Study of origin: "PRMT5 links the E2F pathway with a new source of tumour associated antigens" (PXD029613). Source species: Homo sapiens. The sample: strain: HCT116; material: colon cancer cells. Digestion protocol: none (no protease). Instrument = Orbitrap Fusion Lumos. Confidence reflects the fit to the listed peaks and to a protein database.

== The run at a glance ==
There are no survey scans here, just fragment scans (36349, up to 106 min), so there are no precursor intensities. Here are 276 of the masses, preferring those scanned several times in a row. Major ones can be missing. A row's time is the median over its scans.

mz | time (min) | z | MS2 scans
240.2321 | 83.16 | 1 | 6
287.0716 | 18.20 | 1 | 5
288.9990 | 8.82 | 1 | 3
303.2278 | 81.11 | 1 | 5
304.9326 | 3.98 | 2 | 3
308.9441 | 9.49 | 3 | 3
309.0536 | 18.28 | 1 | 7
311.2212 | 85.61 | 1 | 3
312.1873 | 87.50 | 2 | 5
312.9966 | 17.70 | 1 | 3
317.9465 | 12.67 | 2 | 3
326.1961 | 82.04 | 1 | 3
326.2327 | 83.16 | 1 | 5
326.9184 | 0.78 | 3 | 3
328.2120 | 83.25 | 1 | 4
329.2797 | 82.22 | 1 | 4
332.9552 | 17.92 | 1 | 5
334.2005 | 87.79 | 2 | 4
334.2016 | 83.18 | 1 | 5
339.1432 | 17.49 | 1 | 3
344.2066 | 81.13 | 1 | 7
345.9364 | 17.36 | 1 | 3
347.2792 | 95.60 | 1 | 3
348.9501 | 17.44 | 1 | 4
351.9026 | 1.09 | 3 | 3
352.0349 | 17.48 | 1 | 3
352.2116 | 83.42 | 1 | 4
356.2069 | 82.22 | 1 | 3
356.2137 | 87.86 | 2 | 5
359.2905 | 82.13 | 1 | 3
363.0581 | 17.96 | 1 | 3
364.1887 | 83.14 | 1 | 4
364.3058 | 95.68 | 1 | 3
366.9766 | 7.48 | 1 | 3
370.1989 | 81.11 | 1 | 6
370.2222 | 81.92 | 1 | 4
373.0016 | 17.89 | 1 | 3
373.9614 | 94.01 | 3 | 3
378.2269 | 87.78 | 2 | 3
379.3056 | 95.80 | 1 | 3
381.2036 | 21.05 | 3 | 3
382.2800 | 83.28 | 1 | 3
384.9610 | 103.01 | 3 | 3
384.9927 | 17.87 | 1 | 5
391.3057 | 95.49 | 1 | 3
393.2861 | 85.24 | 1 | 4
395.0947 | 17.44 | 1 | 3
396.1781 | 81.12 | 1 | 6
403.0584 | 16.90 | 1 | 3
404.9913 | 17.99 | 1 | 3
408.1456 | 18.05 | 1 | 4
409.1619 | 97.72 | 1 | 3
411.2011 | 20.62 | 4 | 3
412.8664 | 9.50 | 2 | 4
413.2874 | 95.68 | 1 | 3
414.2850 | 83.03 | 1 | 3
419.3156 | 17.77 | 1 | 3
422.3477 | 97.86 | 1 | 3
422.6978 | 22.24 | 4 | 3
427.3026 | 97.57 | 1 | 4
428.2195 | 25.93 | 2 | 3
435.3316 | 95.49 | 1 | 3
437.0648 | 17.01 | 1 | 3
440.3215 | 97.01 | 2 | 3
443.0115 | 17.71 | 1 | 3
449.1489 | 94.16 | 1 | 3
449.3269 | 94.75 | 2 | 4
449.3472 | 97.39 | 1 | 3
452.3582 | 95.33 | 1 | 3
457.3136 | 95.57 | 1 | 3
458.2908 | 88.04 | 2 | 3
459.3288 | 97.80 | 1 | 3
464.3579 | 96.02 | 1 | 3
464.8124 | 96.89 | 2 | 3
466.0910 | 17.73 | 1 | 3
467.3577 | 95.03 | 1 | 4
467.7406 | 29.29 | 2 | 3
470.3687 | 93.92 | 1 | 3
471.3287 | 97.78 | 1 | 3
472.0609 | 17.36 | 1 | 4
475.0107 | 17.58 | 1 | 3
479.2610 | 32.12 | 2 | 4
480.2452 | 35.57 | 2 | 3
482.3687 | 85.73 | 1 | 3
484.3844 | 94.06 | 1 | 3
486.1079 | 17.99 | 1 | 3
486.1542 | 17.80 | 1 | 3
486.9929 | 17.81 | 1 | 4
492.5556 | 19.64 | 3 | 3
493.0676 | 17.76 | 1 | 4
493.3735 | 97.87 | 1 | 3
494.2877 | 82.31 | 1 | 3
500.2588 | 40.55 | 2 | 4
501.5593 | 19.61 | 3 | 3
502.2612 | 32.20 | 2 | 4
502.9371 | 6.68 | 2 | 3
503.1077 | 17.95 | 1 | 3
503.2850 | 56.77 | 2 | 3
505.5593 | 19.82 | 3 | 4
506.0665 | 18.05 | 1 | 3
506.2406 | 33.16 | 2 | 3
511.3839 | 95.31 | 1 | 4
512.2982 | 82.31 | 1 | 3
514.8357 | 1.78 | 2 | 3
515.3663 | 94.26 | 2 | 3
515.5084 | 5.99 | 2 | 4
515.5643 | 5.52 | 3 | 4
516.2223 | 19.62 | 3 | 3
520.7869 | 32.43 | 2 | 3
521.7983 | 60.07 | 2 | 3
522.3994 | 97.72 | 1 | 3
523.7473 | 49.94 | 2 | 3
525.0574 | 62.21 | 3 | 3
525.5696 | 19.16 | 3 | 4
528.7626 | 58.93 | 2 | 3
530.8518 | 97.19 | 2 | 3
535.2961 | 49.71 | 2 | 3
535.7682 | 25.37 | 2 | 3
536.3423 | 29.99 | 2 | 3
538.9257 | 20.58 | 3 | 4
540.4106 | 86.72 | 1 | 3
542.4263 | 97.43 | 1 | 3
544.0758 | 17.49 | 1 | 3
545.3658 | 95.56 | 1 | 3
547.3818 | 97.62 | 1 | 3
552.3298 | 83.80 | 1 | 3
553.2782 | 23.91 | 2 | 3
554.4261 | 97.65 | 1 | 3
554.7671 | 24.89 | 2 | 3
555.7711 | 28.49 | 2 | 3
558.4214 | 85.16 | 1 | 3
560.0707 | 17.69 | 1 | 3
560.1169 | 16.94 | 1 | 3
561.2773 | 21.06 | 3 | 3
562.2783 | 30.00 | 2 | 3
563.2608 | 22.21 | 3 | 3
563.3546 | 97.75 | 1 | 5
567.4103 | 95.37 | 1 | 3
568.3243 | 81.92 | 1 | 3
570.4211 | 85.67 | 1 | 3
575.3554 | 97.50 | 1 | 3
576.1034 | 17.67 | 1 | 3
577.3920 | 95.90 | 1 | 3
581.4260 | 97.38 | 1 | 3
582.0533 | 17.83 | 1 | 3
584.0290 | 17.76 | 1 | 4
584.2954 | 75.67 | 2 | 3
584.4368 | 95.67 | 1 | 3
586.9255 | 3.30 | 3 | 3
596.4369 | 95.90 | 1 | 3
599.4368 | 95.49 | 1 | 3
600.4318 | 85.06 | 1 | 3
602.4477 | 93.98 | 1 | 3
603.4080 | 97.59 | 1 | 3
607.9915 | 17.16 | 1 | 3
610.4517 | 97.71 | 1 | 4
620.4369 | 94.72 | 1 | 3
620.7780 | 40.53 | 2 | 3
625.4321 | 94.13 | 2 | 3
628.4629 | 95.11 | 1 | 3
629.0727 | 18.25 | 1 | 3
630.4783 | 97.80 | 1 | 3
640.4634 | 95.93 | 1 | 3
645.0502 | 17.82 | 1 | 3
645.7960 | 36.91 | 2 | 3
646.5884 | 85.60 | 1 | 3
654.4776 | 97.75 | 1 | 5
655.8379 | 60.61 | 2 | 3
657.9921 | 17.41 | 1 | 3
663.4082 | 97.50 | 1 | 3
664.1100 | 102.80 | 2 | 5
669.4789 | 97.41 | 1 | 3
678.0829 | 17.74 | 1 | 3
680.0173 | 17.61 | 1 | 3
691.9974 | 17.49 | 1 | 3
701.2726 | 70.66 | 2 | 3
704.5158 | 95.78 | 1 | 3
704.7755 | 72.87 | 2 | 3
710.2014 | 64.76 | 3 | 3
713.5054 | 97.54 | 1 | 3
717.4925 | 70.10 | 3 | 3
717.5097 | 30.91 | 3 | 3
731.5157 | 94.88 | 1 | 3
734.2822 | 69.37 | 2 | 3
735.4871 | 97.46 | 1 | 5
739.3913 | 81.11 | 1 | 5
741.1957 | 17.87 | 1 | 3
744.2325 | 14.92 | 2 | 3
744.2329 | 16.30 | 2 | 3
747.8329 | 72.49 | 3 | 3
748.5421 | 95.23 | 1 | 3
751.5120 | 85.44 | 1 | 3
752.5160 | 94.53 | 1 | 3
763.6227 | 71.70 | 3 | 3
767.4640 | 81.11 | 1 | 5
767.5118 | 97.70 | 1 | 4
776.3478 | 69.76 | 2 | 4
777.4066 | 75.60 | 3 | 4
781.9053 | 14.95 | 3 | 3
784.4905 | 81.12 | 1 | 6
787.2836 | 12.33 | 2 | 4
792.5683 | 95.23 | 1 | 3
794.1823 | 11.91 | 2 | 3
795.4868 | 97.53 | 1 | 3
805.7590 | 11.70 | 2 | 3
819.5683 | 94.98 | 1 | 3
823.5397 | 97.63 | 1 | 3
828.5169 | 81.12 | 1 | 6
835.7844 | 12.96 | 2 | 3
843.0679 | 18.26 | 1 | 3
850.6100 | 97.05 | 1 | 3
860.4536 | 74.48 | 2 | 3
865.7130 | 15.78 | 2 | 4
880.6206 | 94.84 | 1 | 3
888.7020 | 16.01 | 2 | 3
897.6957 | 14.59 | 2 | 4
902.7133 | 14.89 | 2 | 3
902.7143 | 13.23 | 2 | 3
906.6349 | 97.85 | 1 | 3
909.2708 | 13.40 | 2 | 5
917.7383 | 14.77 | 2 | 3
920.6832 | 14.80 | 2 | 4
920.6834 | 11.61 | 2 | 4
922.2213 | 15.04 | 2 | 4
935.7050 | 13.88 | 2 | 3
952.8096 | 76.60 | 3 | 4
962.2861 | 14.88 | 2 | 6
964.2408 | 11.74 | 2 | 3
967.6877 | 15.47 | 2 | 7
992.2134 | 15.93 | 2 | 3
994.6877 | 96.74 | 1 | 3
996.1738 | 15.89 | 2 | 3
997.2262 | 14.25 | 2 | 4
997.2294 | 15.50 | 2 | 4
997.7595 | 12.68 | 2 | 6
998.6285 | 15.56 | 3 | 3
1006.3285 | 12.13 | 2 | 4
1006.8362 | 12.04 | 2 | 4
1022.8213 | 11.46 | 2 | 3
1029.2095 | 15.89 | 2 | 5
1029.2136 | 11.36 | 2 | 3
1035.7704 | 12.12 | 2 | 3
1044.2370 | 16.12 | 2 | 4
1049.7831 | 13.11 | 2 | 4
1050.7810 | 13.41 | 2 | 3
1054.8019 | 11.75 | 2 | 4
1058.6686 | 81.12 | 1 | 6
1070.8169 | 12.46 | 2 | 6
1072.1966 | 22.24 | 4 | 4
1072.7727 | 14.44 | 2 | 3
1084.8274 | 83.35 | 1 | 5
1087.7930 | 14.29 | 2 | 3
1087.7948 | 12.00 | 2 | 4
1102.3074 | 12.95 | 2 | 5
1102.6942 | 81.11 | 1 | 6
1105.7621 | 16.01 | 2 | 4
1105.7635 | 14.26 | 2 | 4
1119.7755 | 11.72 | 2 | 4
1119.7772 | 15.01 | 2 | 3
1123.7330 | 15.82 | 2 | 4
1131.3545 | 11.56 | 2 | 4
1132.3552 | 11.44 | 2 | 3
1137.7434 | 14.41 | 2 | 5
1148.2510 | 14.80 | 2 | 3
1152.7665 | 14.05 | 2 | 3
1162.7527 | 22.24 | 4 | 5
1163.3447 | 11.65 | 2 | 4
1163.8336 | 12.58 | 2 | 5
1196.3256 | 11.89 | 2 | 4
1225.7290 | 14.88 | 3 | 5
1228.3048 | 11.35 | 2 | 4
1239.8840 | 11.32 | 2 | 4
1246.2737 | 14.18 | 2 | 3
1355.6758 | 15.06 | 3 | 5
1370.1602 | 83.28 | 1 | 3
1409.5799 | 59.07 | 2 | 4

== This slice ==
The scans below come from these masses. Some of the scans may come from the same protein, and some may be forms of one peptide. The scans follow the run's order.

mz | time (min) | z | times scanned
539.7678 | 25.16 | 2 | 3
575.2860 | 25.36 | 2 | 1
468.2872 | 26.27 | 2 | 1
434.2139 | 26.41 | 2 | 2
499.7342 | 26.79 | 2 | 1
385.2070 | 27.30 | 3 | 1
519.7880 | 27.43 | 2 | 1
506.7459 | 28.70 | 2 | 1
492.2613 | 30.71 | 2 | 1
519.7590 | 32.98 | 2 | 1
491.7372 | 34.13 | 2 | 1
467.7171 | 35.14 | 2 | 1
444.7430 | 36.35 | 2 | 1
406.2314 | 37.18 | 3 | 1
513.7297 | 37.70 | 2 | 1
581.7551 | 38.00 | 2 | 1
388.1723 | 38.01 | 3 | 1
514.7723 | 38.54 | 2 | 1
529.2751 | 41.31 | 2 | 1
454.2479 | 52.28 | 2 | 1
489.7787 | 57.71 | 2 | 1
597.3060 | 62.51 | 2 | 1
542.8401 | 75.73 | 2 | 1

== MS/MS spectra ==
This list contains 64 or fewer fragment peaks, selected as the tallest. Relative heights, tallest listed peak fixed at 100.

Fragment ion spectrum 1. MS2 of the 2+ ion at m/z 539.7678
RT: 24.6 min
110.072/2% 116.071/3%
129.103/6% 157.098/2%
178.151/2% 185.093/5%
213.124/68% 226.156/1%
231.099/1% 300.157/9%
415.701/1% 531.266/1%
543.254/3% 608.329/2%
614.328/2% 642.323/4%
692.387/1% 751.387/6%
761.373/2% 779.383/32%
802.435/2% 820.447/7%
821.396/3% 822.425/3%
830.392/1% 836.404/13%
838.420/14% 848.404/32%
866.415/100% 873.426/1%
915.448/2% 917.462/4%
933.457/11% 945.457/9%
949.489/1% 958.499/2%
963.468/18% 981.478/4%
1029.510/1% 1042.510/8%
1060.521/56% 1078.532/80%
Ions assigned:
  116.071 y(1)
  213.124 y(2)
  300.157 y(3)
  692.387 y(6)
  820.447 y(7)
  949.489 y(8)
  543.254 b(4)
  642.323 b(5)
  779.383 b(6)
  866.415 b(7)
  963.468 b(8)
  802.435 y(7)-H2O
  761.373 b(6)-H2O
  848.404 b(7)-H2O
  945.457 b(8)-H2O
  231.099 a(2)
  614.328 a(5)
  751.387 a(6)
  838.420 a(7)
  1078.532 precursor
  157.098 int. SP-CO
  185.093 int. SP
  110.072 H immonium
Sequence: EEQRVHSPP
Confidence: firm
Source protein: Mini-chromosome maintenance complex-binding protein (MCMBP, Q9BTE3)

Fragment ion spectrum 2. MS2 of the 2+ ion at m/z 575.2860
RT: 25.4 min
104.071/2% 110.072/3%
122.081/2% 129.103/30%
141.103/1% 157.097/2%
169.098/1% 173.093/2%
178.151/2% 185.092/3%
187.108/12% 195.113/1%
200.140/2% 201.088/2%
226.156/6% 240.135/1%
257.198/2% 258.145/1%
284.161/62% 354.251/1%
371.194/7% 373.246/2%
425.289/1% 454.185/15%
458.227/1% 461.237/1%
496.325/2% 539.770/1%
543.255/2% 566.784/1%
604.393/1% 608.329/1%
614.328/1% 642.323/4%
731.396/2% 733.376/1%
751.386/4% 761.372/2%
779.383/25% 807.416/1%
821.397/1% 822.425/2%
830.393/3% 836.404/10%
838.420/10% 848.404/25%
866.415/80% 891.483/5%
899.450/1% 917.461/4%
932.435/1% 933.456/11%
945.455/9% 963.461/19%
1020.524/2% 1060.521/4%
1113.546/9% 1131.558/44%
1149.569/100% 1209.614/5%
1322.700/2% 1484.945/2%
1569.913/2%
Against scan 1, the neutral mass is about 71.04 Da heavier. Recurring here: that scan's b(4), b(5), b(6), b(7) and b(8). Shifted by that mass: scan 1's y(1) to 187.108 (y(2) here), y(2) to 284.161 (y(3) here), y(3) to 371.194 (y(4) here), y(7) to 891.483 (y(8) here), y(8) to 1020.524 (y(9) here).
Ions assigned:
  187.108 y(2)
  284.161 y(3)
  371.194 y(4)
  891.483 y(8)
  1020.524 y(9)
  543.255 b(4)
  642.323 b(5)
  779.383 b(6)
  866.415 b(7)
  963.461 b(8)
  1060.521 b(9)
  169.098 y(2)-H2O
  761.372 b(6)-H2O
  848.404 b(7)-H2O
  945.455 b(8)-H2O
  614.328 a(5)
  751.386 a(6)
  838.420 a(7)
  1149.569 precursor
  157.097 int. SP-CO
  185.092 int. SP
  195.113 int. PP
  110.072 H immonium
Sequence: EEQRVHSPPA
Confidence: firm
Source protein: Mini-chromosome maintenance complex-binding protein (MCMBP, Q9BTE3)

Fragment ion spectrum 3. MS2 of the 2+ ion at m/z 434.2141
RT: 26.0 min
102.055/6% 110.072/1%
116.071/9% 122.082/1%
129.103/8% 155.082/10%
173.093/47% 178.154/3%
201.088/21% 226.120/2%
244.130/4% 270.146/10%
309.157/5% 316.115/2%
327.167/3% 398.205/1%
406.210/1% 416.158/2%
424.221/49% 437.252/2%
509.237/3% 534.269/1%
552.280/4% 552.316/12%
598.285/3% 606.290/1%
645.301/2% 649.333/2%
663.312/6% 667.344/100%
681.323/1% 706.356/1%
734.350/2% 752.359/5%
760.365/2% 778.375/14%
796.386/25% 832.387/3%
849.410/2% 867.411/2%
Ions assigned:
  116.071 y(1)
  173.093 y(2)
  270.146 y(3)
  327.167 y(4)
  424.221 y(5)
  552.316 y(6)
  667.344 y(7)
  796.386 y(8)
  201.088 b(2)
  316.115 b(3)
  598.285 b(6)
  752.359 b(8)
  155.082 y(2)-H2O
  309.157 y(4)-H2O
  649.333 y(7)-H2O
  778.375 y(8)-H2O
  734.350 b(8)-H2O
  244.130 int. DK
  398.205 int. DKPG
  102.055 E immonium
Sequence: AEDKPGPGP
Confidence: firm
Source protein: Chromodomain-helicase-DNA-binding protein 6 (CHD6, Q8TD26)

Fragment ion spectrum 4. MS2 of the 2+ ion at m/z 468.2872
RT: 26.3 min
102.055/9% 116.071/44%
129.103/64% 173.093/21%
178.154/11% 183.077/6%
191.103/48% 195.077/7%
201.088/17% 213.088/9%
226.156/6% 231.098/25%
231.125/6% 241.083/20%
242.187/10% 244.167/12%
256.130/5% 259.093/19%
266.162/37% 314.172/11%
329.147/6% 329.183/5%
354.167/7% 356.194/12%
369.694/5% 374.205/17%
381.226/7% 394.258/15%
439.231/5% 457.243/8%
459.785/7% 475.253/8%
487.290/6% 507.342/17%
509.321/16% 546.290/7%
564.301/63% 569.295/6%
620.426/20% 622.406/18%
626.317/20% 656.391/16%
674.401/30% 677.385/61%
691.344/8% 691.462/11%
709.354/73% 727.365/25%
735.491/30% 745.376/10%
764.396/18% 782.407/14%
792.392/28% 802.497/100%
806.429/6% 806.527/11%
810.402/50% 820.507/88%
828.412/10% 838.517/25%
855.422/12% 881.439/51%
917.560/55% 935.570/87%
Ions assigned:
  116.071 y(1)
  244.167 y(2)
  381.226 y(3)
  509.321 y(4)
  622.406 y(5)
  735.491 y(6)
  806.527 y(7)
  201.088 b(2)
  314.172 b(3)
  820.507 b(7)
  226.156 y(2)-H2O
  183.077 b(2)-H2O
  674.401 b(6)-H2O
  802.497 b(7)-H2O
  102.055 a(1)
  173.093 a(2)
  935.570 precursor
  394.258 int. KHK
  507.342 int. IKHK
Sequence: EALIKHKP
Confidence: firm
Source protein: T-complex protein 1 subunit zeta (CCT6A, P40227)

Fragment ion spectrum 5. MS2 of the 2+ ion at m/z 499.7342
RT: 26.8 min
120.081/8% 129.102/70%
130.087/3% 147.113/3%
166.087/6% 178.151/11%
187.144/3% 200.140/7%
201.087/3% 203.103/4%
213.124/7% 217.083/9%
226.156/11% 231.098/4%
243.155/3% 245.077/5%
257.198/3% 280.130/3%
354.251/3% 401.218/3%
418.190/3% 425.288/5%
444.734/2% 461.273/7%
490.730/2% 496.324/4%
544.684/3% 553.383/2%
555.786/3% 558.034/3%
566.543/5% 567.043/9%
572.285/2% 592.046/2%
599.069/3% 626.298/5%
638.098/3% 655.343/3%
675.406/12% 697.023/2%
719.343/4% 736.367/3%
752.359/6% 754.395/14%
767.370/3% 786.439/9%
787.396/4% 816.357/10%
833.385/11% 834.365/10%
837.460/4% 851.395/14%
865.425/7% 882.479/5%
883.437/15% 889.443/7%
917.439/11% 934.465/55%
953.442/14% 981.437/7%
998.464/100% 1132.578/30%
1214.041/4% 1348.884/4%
Ions assigned:
  166.087 y(1)
  280.130 y(2)
  626.298 y(5)
  754.395 y(6)
  883.437 y(7)
  245.077 b(2)
  719.343 b(6)
  833.385 b(7)
  865.425 y(7)-H2O
  655.343 b(6)-CH4SO
  816.357 b(7)-NH3
  217.083 a(2)
  490.730 precursor-H2O^2+
  998.464 precursor
  120.081 F immonium
Sequence: DEKKM[Oxidation]ANF
Confidence: firm
Source protein: Hypoxia-inducible factor 1-alpha inhibitor (HIF1AN, Q9NWT6)

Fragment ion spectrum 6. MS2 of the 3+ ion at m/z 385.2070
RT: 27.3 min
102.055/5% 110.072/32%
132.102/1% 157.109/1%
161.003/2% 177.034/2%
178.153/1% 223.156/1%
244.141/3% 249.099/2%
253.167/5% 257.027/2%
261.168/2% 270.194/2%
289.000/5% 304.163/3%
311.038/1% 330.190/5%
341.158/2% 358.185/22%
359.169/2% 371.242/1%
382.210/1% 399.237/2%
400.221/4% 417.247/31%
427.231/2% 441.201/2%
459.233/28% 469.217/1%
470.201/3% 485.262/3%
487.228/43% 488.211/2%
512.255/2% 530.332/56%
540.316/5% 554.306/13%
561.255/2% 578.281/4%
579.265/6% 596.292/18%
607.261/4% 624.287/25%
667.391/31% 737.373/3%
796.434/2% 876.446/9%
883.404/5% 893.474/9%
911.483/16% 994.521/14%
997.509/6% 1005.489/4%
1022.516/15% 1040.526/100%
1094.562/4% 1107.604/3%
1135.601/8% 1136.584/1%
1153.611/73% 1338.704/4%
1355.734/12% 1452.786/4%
Ions assigned:
  132.102 y(1)
  417.247 y(3)
  530.332 y(4)
  667.391 y(5)
  796.434 y(6)
  304.163 y(7)^3+
  997.509 y(8)
  244.141 b(2)
  358.185 b(3)
  487.228 b(4)
  624.287 b(5)
  737.373 b(6)
  893.474 b(7)
  1022.516 b(8)
  399.237 y(3)-H2O
  400.221 y(3)-NH3
  341.158 b(3)-NH3
  469.217 b(4)-H2O
  470.201 b(4)-NH3
  607.261 b(5)-NH3
  876.446 b(7)-NH3
  1005.489 b(8)-NH3
  330.190 a(3)
  459.233 a(4)
  596.292 a(5)
  994.521 a(8)
  1153.611 precursor
  270.194 int. IR
  102.055 E immonium
  110.072 H immonium
Sequence: RSNEHIREL
Confidence: firm
Source protein: Annexin A11 (ANXA11, P50995)

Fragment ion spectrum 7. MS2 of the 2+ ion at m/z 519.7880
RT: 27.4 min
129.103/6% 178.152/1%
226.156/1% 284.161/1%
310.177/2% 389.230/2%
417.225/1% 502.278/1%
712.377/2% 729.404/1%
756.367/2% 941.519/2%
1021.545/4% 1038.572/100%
Ions assigned:
  310.177 y(3)
  729.404 b(6)
  712.377 b(6)-NH3
  1038.572 precursor
Sequence: RESISRPPP
Confidence: tentative
Source protein: SR-related and CTD-associated factor 8 (SCAF8, Q9UPN6), if the peptide is right

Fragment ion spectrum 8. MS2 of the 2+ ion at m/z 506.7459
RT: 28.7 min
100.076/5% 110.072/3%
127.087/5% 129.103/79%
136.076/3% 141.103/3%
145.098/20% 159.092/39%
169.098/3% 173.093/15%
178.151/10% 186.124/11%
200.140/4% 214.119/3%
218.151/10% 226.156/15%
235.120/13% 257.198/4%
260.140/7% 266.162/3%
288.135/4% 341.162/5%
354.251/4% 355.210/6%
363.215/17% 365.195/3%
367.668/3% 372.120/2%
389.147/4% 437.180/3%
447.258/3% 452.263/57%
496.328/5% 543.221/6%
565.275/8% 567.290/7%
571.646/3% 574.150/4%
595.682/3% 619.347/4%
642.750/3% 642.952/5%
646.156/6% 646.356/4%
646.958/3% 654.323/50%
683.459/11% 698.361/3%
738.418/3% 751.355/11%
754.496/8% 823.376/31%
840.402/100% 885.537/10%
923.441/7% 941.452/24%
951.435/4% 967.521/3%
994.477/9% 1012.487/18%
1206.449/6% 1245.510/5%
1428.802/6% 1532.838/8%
Ions assigned:
  218.151 y(2)
  355.210 y(3)
  452.263 y(4)
  567.290 y(5)
  654.323 y(6)
  840.402 y(7)
  941.452 y(8)
  173.093 b(2)
  923.441 b(8)
  200.140 y(2)-H2O
  823.376 y(7)-NH3
  341.162 b(3)-H2O
  543.221 b(5)-H2O
  145.098 a(2)
  1012.487 precursor
  235.120 int. PH
  260.140 int. TW-CO
  266.162 int. HK
  288.135 int. TW
  363.215 int. PHK
  389.147 int. WSD
  437.180 int. SDPH
  110.072 H immonium
  159.092 W immonium
Sequence: ATWSDPHKA
Confidence: firm
Source protein: L-xylulose reductase (DCXR, Q7Z4W1)

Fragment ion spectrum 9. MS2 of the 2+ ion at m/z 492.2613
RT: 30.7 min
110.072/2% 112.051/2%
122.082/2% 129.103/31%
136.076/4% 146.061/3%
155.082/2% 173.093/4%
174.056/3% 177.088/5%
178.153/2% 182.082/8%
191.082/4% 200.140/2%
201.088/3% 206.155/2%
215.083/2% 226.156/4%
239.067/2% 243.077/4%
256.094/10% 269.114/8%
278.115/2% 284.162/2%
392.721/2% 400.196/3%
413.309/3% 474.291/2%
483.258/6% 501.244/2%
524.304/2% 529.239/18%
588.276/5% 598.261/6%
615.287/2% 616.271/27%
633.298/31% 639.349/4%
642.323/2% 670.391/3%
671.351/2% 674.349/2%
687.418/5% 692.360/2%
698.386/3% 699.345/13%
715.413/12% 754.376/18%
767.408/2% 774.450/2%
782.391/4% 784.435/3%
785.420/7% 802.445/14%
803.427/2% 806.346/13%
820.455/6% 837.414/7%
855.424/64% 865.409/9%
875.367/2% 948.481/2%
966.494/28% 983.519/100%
Ions assigned:
  182.082 y(1)
  269.114 y(2)
  754.376 y(6)
  855.424 y(7)
  715.413 b(6)
  802.445 b(7)
  837.414 y(7)-H2O
  698.386 b(6)-NH3
  784.435 b(7)-H2O
  785.420 b(7)-NH3
  392.721 b(7)-H2O^2+
  687.418 a(6)
  774.450 a(7)
  483.258 precursor-H2O^2+
  983.519 precursor
  136.076 Y immonium
Sequence: KTRLESSY
Confidence: fair
Runners-up: KLRMWSY - speculative
Source protein: Deuterosome assembly protein 1 (DEUP1, Q05D60), if the peptide is right

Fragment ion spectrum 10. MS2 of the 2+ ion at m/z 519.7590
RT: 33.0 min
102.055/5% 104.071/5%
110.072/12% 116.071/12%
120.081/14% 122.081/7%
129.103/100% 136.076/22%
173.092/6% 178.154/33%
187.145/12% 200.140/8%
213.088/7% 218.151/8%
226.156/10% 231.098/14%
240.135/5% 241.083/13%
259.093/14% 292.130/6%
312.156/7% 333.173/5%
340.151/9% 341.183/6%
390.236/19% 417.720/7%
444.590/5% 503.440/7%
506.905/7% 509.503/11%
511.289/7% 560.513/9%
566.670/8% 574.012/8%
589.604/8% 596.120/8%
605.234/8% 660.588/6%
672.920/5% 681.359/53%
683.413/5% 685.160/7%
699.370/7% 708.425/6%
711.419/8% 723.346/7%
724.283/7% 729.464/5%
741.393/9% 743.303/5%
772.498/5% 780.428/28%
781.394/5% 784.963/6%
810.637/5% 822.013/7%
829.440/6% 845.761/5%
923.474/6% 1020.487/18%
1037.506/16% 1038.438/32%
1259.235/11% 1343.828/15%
Ions assigned:
  218.151 y(2)
  390.236 y(4)
  681.359 y(6)
  341.183 y(6)^2+
  780.428 y(7)
  259.093 b(2)
  200.140 y(2)-H2O
  241.083 b(2)-H2O
  340.151 b(3)-H2O
  102.055 a(1)
  231.098 a(2)
  136.076 Y immonium
Sequence: EEVYQTAKA
Confidence: firm
Source protein: Short-chain dehydrogenase/reductase 3 (DHRS3, O75911)

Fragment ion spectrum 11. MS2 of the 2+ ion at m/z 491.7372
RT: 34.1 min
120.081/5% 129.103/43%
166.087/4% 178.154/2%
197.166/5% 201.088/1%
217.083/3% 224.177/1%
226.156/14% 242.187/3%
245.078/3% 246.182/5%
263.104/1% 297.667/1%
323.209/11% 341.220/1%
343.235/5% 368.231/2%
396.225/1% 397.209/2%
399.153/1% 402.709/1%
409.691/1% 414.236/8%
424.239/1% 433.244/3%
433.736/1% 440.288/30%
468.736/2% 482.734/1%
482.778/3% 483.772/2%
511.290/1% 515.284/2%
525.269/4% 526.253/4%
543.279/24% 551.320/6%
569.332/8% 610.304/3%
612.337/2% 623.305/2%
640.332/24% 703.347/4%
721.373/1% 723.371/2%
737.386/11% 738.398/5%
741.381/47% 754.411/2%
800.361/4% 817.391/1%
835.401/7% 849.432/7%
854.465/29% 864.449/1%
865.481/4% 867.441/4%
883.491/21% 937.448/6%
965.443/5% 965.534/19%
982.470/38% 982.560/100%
Relative to scan 5, this peptide measures about 15.99 Da lighter. The peaks in common include scan 5's b(2) and y(1). Shifted by that mass: that scan's b(6) to 703.347, b(7) to 817.391, y(5) to 610.304, y(6) to 738.398, y(7) to 867.441.
Ions assigned:
  166.087 y(1)
  610.304 y(5)
  738.398 y(6)
  867.441 y(7)
  245.078 b(2)
  703.347 b(6)
  817.391 b(7)
  263.104 y(2)-NH3
  721.373 y(6)-NH3
  849.432 y(7)-H2O
  800.361 b(7)-NH3
  217.083 a(2)
  482.734 precursor-H2O^2+
  982.470 precursor
  120.081 F immonium
Sequence: DEKKMANF
Confidence: good
Source protein: Hypoxia-inducible factor 1-alpha inhibitor (HIF1AN, Q9NWT6)
Another precursor seems to contribute: KIGDEPPKV, 2+, precursor 491.78. Ions: b(2) 242.187, y(2) 246.182, y(3) 343.235, b(4) 414.236, y(4) 440.288, b(5) 543.279, y(5) 569.332, b(6) 640.332, b(7) 737.386, y(7) 741.381, y(8) 854.465, b(8) 865.481

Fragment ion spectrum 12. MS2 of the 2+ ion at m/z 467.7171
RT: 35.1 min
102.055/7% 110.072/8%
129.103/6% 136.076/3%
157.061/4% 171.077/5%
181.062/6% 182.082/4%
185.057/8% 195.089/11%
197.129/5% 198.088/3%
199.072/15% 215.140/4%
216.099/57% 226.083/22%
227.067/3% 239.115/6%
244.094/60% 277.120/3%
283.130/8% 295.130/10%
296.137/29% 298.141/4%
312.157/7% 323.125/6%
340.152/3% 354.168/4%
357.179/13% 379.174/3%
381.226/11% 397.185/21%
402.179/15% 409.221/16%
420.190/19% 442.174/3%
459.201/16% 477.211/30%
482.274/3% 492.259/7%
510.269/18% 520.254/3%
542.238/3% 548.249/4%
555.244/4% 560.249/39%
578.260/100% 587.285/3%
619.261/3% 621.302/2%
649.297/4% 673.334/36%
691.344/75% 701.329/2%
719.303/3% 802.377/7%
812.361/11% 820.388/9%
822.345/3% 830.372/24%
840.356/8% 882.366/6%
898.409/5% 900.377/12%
Ions assigned:
  182.082 y(1)
  283.130 y(2)
  420.190 y(3)
  477.211 y(4)
  578.260 y(5)
  691.344 y(6)
  820.388 y(7)
  244.094 b(2)
  357.179 b(3)
  402.179 y(3)-H2O
  560.249 y(5)-H2O
  673.334 y(6)-H2O
  802.377 y(7)-H2O
  226.083 b(2)-H2O
  227.067 b(2)-NH3
  340.152 b(3)-NH3
  216.099 a(2)
  459.201 precursor-NH3^2+
  195.089 int. GH
  197.129 int. IT-H2O
  215.140 int. IT
  239.115 int. HT
  296.137 int. TGH
  397.185 int. TGHT
  409.221 int. ITGH
  102.055 E immonium
  110.072 H immonium
  136.076 Y immonium
Sequence: NEITGHTY
Confidence: firm
Source protein: DENN domain-containing protein 5B (DENND5B, Q6ZUT9) (or a close relative)

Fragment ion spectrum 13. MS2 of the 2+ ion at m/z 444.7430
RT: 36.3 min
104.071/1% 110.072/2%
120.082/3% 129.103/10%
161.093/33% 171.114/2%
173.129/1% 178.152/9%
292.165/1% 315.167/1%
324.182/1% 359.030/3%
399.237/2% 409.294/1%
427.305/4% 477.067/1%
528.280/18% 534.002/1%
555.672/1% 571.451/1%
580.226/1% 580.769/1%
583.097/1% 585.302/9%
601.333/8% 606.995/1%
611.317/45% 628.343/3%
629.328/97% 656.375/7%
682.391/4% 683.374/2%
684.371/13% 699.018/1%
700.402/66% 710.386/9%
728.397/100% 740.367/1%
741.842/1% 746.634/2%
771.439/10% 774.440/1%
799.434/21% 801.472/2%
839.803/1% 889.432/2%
Ions assigned:
  161.093 y(2)
  399.237 b(3)
  528.280 b(4)
  629.328 b(5)
  315.167 b(5)^2+
  728.397 b(6)
  799.434 b(7)
  611.317 b(5)-H2O
  710.386 b(6)-H2O
  601.333 a(5)
  700.402 a(6)
  771.439 a(7)
  171.114 int. VA
Sequence: RELETVAA
Confidence: firm
Source protein: BOS complex subunit NCLN (NCLN, Q969V3)

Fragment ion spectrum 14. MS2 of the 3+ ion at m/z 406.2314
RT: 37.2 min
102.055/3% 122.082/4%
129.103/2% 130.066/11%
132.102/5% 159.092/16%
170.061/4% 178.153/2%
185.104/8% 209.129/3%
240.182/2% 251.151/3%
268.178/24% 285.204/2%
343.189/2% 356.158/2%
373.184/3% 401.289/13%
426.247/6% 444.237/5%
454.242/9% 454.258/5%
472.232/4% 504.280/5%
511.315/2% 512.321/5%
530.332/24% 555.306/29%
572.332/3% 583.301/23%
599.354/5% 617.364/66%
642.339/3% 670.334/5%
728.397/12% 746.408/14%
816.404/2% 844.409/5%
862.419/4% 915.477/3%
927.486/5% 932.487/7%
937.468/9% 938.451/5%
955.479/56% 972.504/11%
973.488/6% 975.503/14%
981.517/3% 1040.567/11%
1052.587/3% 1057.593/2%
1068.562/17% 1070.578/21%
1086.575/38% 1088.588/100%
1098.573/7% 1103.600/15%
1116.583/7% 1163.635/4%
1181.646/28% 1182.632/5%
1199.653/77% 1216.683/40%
Ions assigned:
  132.102 y(1)
  401.289 y(3)
  530.332 y(4)
  617.364 y(5)
  746.408 y(6)
  932.487 y(7)
  1088.588 y(8)
  285.204 b(2)
  816.404 b(6)
  972.504 b(7)
  512.321 y(4)-H2O
  599.354 y(5)-H2O
  728.397 y(6)-H2O
  1070.578 y(8)-H2O
  268.178 b(2)-NH3
  454.258 b(3)-NH3
  583.301 b(4)-NH3
  670.334 b(5)-NH3
  955.479 b(7)-NH3
  1068.562 b(8)-NH3
  1216.683 precursor
  343.189 int. RW
  373.184 int. SER
  472.232 int. RWE
  102.055 E immonium
  159.092 W immonium
Sequence: KRWESERIL
Confidence: firm
Source protein: AP-3 complex subunit mu-2 (AP3M2, P53677)

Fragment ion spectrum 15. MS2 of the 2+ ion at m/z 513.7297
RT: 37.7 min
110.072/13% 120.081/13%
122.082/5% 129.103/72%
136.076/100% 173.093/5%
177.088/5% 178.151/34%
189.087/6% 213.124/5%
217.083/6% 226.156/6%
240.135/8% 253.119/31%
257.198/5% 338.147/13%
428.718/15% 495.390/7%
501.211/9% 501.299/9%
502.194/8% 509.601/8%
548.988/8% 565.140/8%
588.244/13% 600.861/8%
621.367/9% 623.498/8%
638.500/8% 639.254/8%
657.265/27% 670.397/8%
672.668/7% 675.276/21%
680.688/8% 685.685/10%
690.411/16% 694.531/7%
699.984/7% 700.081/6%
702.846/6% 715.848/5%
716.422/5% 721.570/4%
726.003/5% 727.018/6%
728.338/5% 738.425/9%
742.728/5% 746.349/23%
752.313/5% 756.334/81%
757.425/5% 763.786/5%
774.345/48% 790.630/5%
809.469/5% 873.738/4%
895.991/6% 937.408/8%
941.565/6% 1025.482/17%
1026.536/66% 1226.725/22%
Ions assigned:
  253.119 y(2)
  338.147 b(3)
  501.211 b(4)
  588.244 b(5)
  675.276 b(6)
  774.345 b(7)
  937.408 b(8)
  657.265 b(6)-H2O
  756.334 b(7)-H2O
  173.093 a(2)
  746.349 a(7)
  110.072 H immonium
  136.076 Y immonium
Sequence: AEHYSSVYA
Confidence: firm
Source protein: DENN domain-containing protein 5B (DENND5B, Q6ZUT9)

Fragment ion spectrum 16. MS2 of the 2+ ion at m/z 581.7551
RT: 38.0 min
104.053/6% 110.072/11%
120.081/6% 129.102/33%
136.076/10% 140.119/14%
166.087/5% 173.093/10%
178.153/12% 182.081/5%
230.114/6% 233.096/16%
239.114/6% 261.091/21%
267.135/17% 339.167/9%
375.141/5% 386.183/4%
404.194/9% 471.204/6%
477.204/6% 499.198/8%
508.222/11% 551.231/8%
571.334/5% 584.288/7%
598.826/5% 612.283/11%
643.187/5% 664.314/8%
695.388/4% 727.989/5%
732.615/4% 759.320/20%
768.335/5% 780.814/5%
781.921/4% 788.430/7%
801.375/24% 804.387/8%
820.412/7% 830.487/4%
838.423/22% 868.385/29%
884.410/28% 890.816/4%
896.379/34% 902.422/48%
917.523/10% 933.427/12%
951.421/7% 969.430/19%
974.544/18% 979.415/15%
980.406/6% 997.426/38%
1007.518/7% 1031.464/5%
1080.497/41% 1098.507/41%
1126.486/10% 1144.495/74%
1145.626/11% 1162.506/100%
Ions assigned:
  166.087 y(1)
  267.135 y(2)
  404.194 y(3)
  551.231 y(4)
  664.314 y(5)
  801.375 y(6)
  902.422 y(7)
  1031.464 y(8)
  261.091 b(2)
  499.198 b(4)
  612.283 b(5)
  759.320 b(6)
  896.379 b(7)
  997.426 b(8)
  386.183 y(3)-H2O
  838.423 y(7)-CH4SO
  884.410 y(7)-H2O
  933.427 b(8)-CH4SO
  979.415 b(8)-H2O
  233.096 a(2)
  471.204 a(4)
  584.288 a(5)
  868.385 a(7)
  969.430 a(8)
  1162.506 precursor
  104.053 M immonium
  110.072 H immonium
  120.081 F immonium
Sequence: METHIM[Oxidation]HTF
Confidence: firm
Source protein: Riboflavin kinase (RFK, Q969G6)

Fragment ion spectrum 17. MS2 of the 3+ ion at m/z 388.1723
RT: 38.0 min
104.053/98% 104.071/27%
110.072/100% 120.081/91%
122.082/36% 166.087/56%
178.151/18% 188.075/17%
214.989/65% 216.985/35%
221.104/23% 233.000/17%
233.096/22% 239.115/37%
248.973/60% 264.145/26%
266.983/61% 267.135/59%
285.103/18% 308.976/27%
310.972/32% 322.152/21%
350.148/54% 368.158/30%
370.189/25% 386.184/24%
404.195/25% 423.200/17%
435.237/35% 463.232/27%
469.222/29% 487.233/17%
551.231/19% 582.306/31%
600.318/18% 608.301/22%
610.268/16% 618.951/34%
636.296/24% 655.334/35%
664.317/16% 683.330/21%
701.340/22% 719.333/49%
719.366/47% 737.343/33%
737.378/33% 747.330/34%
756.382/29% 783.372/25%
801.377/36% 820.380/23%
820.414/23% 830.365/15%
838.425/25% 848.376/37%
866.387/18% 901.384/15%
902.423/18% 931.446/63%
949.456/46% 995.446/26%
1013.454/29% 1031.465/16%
Same neutral mass as scan 16, in a different charge state and at about the same time. The peaks in common include that scan's y(1), y(2), y(3), y(4), y(5), y(6), y(7) and y(8).
Ions assigned:
  166.087 y(1)
  267.135 y(2)
  404.195 y(3)
  551.231 y(4)
  664.317 y(5)
  801.377 y(6)
  902.423 y(7)
  1031.465 y(8)
  386.184 y(3)-H2O
  487.233 y(4)-CH4SO
  600.318 y(5)-CH4SO
  737.378 y(6)-CH4SO
  838.425 y(7)-CH4SO
  1013.454 y(8)-H2O
  233.096 a(2)
  350.148 int. ETH-H2O
  368.158 int. ETH
  104.053 M immonium
  110.072 H immonium
  120.081 F immonium
Sequence: METHIM[Oxidation]HTF
Confidence: firm
Source protein: Riboflavin kinase (RFK, Q969G6)

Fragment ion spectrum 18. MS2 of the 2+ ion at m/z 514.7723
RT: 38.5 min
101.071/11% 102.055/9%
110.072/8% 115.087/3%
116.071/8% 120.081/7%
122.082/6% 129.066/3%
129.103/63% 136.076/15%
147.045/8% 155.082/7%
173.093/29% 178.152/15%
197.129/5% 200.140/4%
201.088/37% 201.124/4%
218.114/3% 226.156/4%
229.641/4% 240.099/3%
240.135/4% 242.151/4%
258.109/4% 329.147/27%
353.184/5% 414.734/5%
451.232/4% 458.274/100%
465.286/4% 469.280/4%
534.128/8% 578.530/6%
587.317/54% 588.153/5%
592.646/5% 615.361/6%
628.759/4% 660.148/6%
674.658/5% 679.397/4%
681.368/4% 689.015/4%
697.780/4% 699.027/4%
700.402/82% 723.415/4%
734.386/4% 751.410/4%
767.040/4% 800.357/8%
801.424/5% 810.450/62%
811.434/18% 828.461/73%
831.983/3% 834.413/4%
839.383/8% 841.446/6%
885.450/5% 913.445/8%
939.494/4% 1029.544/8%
Ions assigned:
  458.274 y(4)
  229.641 y(4)^2+
  587.317 y(5)
  700.402 y(6)
  828.461 y(7)
  414.734 y(7)^2+
  201.088 b(2)
  329.147 b(3)
  810.450 y(7)-H2O
  811.434 y(7)-NH3
  939.494 y(8)-H2O
  173.093 a(2)
  240.099 int. EQ-H2O
  242.151 int. QL
  258.109 int. EQ
  101.071 Q immonium
  102.055 E immonium
Sequence: AEQLEPRVS
Confidence: firm
Source protein: Pre-mRNA-splicing factor 38A (PRPF38A, Q8NAV1)

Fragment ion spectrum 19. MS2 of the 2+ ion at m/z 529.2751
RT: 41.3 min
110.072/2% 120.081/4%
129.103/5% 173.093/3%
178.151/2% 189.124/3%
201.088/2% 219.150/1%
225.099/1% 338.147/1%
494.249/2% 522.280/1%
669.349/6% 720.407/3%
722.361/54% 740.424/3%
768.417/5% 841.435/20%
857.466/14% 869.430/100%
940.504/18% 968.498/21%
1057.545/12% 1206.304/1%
Ions assigned:
  189.124 y(2)
  720.407 y(6)
  857.466 y(7)
  201.088 b(2)
  338.147 b(3)
  494.249 b(4)
  722.361 b(6)
  869.430 b(7)
  968.498 b(8)
  173.093 a(2)
  841.435 a(7)
  940.504 a(8)
  1057.545 precursor
  522.280 int. HRID
  110.072 H immonium
  120.081 F immonium
Sequence: AEHRIDFVA
Confidence: firm
Source protein: Choline-phosphate cytidylyltransferase A (PCYT1A, P49585)

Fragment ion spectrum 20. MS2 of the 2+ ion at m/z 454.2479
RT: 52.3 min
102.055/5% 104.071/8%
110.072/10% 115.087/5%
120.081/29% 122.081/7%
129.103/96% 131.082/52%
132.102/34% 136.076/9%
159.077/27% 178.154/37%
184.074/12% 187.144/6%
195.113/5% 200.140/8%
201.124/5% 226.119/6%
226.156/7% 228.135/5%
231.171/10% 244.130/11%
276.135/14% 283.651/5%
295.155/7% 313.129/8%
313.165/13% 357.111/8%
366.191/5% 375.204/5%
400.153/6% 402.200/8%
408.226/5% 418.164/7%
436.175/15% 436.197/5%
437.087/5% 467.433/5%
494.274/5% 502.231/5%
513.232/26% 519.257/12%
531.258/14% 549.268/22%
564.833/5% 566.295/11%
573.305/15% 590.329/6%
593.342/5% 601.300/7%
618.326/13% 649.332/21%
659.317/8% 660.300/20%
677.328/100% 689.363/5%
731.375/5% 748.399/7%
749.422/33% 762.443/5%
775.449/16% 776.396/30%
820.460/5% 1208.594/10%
Ions assigned:
  132.102 y(1)
  231.171 y(2)
  749.422 y(6)
  820.460 y(7)
  159.077 b(2)
  402.200 b(4)
  549.268 b(5)
  677.328 b(6)
  776.396 b(7)
  531.258 b(5)-H2O
  659.317 b(6)-H2O
  660.300 b(6)-NH3
  131.082 a(2)
  649.332 a(6)
  748.399 a(7)
  200.140 int. QV-CO
  228.135 int. QV
  244.130 int. DK
  276.135 int. FQ
  375.204 int. FQV
  519.257 int. DKFQ
  120.081 F immonium
Sequence: SADKFQVL
Confidence: firm
Source protein: COMM domain-containing protein 4 (COMMD4, Q9H0A8)

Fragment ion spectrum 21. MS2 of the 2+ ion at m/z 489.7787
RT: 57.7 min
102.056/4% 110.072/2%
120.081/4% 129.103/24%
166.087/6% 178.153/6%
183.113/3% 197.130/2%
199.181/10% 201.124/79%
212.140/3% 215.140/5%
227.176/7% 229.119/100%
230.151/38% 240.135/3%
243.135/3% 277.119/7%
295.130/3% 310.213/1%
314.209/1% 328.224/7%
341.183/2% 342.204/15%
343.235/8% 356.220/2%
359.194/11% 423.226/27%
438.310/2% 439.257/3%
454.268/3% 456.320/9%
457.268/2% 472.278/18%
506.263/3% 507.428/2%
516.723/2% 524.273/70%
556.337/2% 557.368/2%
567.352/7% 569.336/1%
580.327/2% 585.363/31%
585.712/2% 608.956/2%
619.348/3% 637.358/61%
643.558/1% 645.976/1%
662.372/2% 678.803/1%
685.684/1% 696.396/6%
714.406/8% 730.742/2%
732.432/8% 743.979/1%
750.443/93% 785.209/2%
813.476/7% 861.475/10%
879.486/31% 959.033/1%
Ions assigned:
  166.087 y(1)
  295.130 y(2)
  423.226 y(3)
  524.273 y(4)
  637.358 y(5)
  750.443 y(6)
  879.486 y(7)
  229.119 b(2)
  342.204 b(3)
  556.337 b(5)
  813.476 b(7)
  277.119 y(2)-H2O
  506.263 y(4)-H2O
  619.348 y(5)-H2O
  732.432 y(6)-H2O
  861.475 y(7)-H2O
  201.124 a(2)
  314.209 a(3)
  197.130 int. IT-H2O
  199.181 int. II-CO
  212.140 int. TK-H2O
  215.140 int. IT
  227.176 int. II
  230.151 int. TK
  243.135 int. EI
  310.213 int. IIT-H2O
  328.224 int. IIT
  341.183 int. TKE-H2O
  343.235 int. ITK
  356.220 int. EII
  359.194 int. TKE
  456.320 int. IITK
  457.268 int. EIIT
  472.278 int. ITKE
  102.056 E immonium
  120.081 F immonium
Sequence: VEIITKEF
Confidence: firm
Source protein: Mitochondrial-processing peptidase subunit alpha (PMPCA, Q10713)

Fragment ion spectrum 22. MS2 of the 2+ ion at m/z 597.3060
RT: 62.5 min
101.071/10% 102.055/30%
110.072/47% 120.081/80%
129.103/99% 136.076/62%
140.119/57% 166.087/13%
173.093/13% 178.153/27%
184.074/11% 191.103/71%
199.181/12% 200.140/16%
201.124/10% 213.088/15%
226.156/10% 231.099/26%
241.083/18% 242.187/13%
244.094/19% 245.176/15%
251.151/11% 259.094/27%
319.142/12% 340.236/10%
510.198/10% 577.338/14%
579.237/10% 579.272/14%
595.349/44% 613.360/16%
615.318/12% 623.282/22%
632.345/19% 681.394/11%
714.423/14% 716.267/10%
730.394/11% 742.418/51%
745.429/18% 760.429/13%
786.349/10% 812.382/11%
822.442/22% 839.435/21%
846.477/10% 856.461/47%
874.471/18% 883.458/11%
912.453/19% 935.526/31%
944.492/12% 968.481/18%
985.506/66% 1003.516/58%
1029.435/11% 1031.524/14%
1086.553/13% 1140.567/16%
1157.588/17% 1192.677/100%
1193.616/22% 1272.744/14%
Ions assigned:
  191.103 y(2)
  822.442 y(7)
  935.526 y(8)
  259.094 b(2)
  613.360 b(5)
  760.429 b(6)
  874.471 b(7)
  1003.516 b(8)
  173.093 y(2)-H2O
  241.083 b(2)-H2O
  595.349 b(5)-H2O
  742.418 b(6)-H2O
  856.461 b(7)-H2O
  985.506 b(8)-H2O
  1086.553 b(9)-H2O
  102.055 a(1)
  231.099 a(2)
  846.477 a(7)
  1193.616 precursor
  242.187 int. LK
  244.094 int. NE
  120.081 F immonium
Sequence: EELKLFNETA
Confidence: firm
Source protein: Small kinetochore-associated protein (KNSTRN, Q9Y448)

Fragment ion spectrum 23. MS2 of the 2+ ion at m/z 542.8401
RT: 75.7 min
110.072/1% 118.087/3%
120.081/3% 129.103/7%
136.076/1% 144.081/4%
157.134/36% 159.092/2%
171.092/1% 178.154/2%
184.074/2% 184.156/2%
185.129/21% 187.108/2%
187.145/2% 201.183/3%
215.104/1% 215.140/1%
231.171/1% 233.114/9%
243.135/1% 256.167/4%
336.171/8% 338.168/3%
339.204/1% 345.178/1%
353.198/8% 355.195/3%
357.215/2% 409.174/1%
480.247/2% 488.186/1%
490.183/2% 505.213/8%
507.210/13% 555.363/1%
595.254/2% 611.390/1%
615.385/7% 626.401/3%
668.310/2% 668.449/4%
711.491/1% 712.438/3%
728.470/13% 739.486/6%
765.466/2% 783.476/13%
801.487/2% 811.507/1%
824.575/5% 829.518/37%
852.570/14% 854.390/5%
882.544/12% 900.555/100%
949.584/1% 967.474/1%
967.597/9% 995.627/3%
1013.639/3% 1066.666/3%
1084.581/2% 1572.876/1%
Ions assigned:
  118.087 y(1)
  233.114 y(2)
  615.385 y(5)
  728.470 y(6)
  829.518 y(7)
  900.555 y(8)
  1013.639 y(9)
  185.129 b(2)
  256.167 b(3)
  357.215 b(4)
  626.401 b(6)
  739.486 b(7)
  852.570 b(8)
  967.597 b(9)
  215.104 y(2)-H2O
  811.507 y(7)-H2O
  882.544 y(8)-H2O
  995.627 y(9)-H2O
  339.204 b(4)-H2O
  949.584 b(9)-H2O
  157.134 a(2)
  711.491 a(7)
  824.575 a(8)
  187.145 int. TI-CO
  215.140 int. TI
Sequence: ALATIRLLDV
Confidence: firm
Source protein: Ataxin-10 (ATXN10, Q9UBB4)

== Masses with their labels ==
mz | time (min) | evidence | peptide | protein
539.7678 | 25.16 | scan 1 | EEQRVHSPP | MCMBP
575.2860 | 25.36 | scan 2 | EEQRVHSPPA | MCMBP
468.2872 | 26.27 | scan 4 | EALIKHKP | CCT6A
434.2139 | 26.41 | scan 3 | AEDKPGPGP | CHD6
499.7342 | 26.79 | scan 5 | DEKKM[Oxidation]ANF | HIF1AN
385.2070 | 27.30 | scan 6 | RSNEHIREL | ANXA11
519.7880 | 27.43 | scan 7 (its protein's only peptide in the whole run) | RESISRPPP (uncertain) | SCAF8, if the peptide is right (rests on one peptide)
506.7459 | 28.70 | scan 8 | ATWSDPHKA | DCXR
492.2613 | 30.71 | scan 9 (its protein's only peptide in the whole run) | KTRLESSY (uncertain) | DEUP1, if the peptide is right (rests on one peptide)
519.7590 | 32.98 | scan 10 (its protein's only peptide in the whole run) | EEVYQTAKA | DHRS3 (rests on one peptide)
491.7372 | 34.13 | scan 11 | DEKKMANF | HIF1AN
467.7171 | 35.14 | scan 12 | NEITGHTY | DENND5B (or a close relative)
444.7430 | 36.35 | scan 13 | RELETVAA | NCLN
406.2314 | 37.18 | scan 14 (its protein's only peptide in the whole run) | KRWESERIL | AP3M2 (rests on one peptide)
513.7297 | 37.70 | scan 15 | AEHYSSVYA | DENND5B
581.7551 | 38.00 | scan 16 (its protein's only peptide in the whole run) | METHIM[Oxidation]HTF | RFK (rests on one peptide)
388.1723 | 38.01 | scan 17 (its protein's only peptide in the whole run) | METHIM[Oxidation]HTF | RFK (rests on one peptide)
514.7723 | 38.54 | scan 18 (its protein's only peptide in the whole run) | AEQLEPRVS | PRPF38A (rests on one peptide)
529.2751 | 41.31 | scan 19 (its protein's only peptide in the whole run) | AEHRIDFVA | PCYT1A (rests on one peptide)
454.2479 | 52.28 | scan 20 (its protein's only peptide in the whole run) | SADKFQVL | COMMD4 (rests on one peptide)
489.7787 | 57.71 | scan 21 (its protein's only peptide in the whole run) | VEIITKEF | PMPCA (rests on one peptide)
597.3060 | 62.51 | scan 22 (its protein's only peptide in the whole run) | EELKLFNETA | KNSTRN (rests on one peptide)
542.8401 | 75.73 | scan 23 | ALATIRLLDV | ATXN10

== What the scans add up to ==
- Scans 1 and 2: 2 peptides of Mini-chromosome maintenance complex-binding protein (MCMBP, Q9BTE3). These scans cover residues 292-301 of its 642 residues.
- Scans 12 and 15: 2 peptides of DENN domain-containing protein 5B (DENND5B, Q6ZUT9). These scans cover residues 141-149 and 1015-1022 of its 1274 residues. 1 of the peptides could also come from a close relative.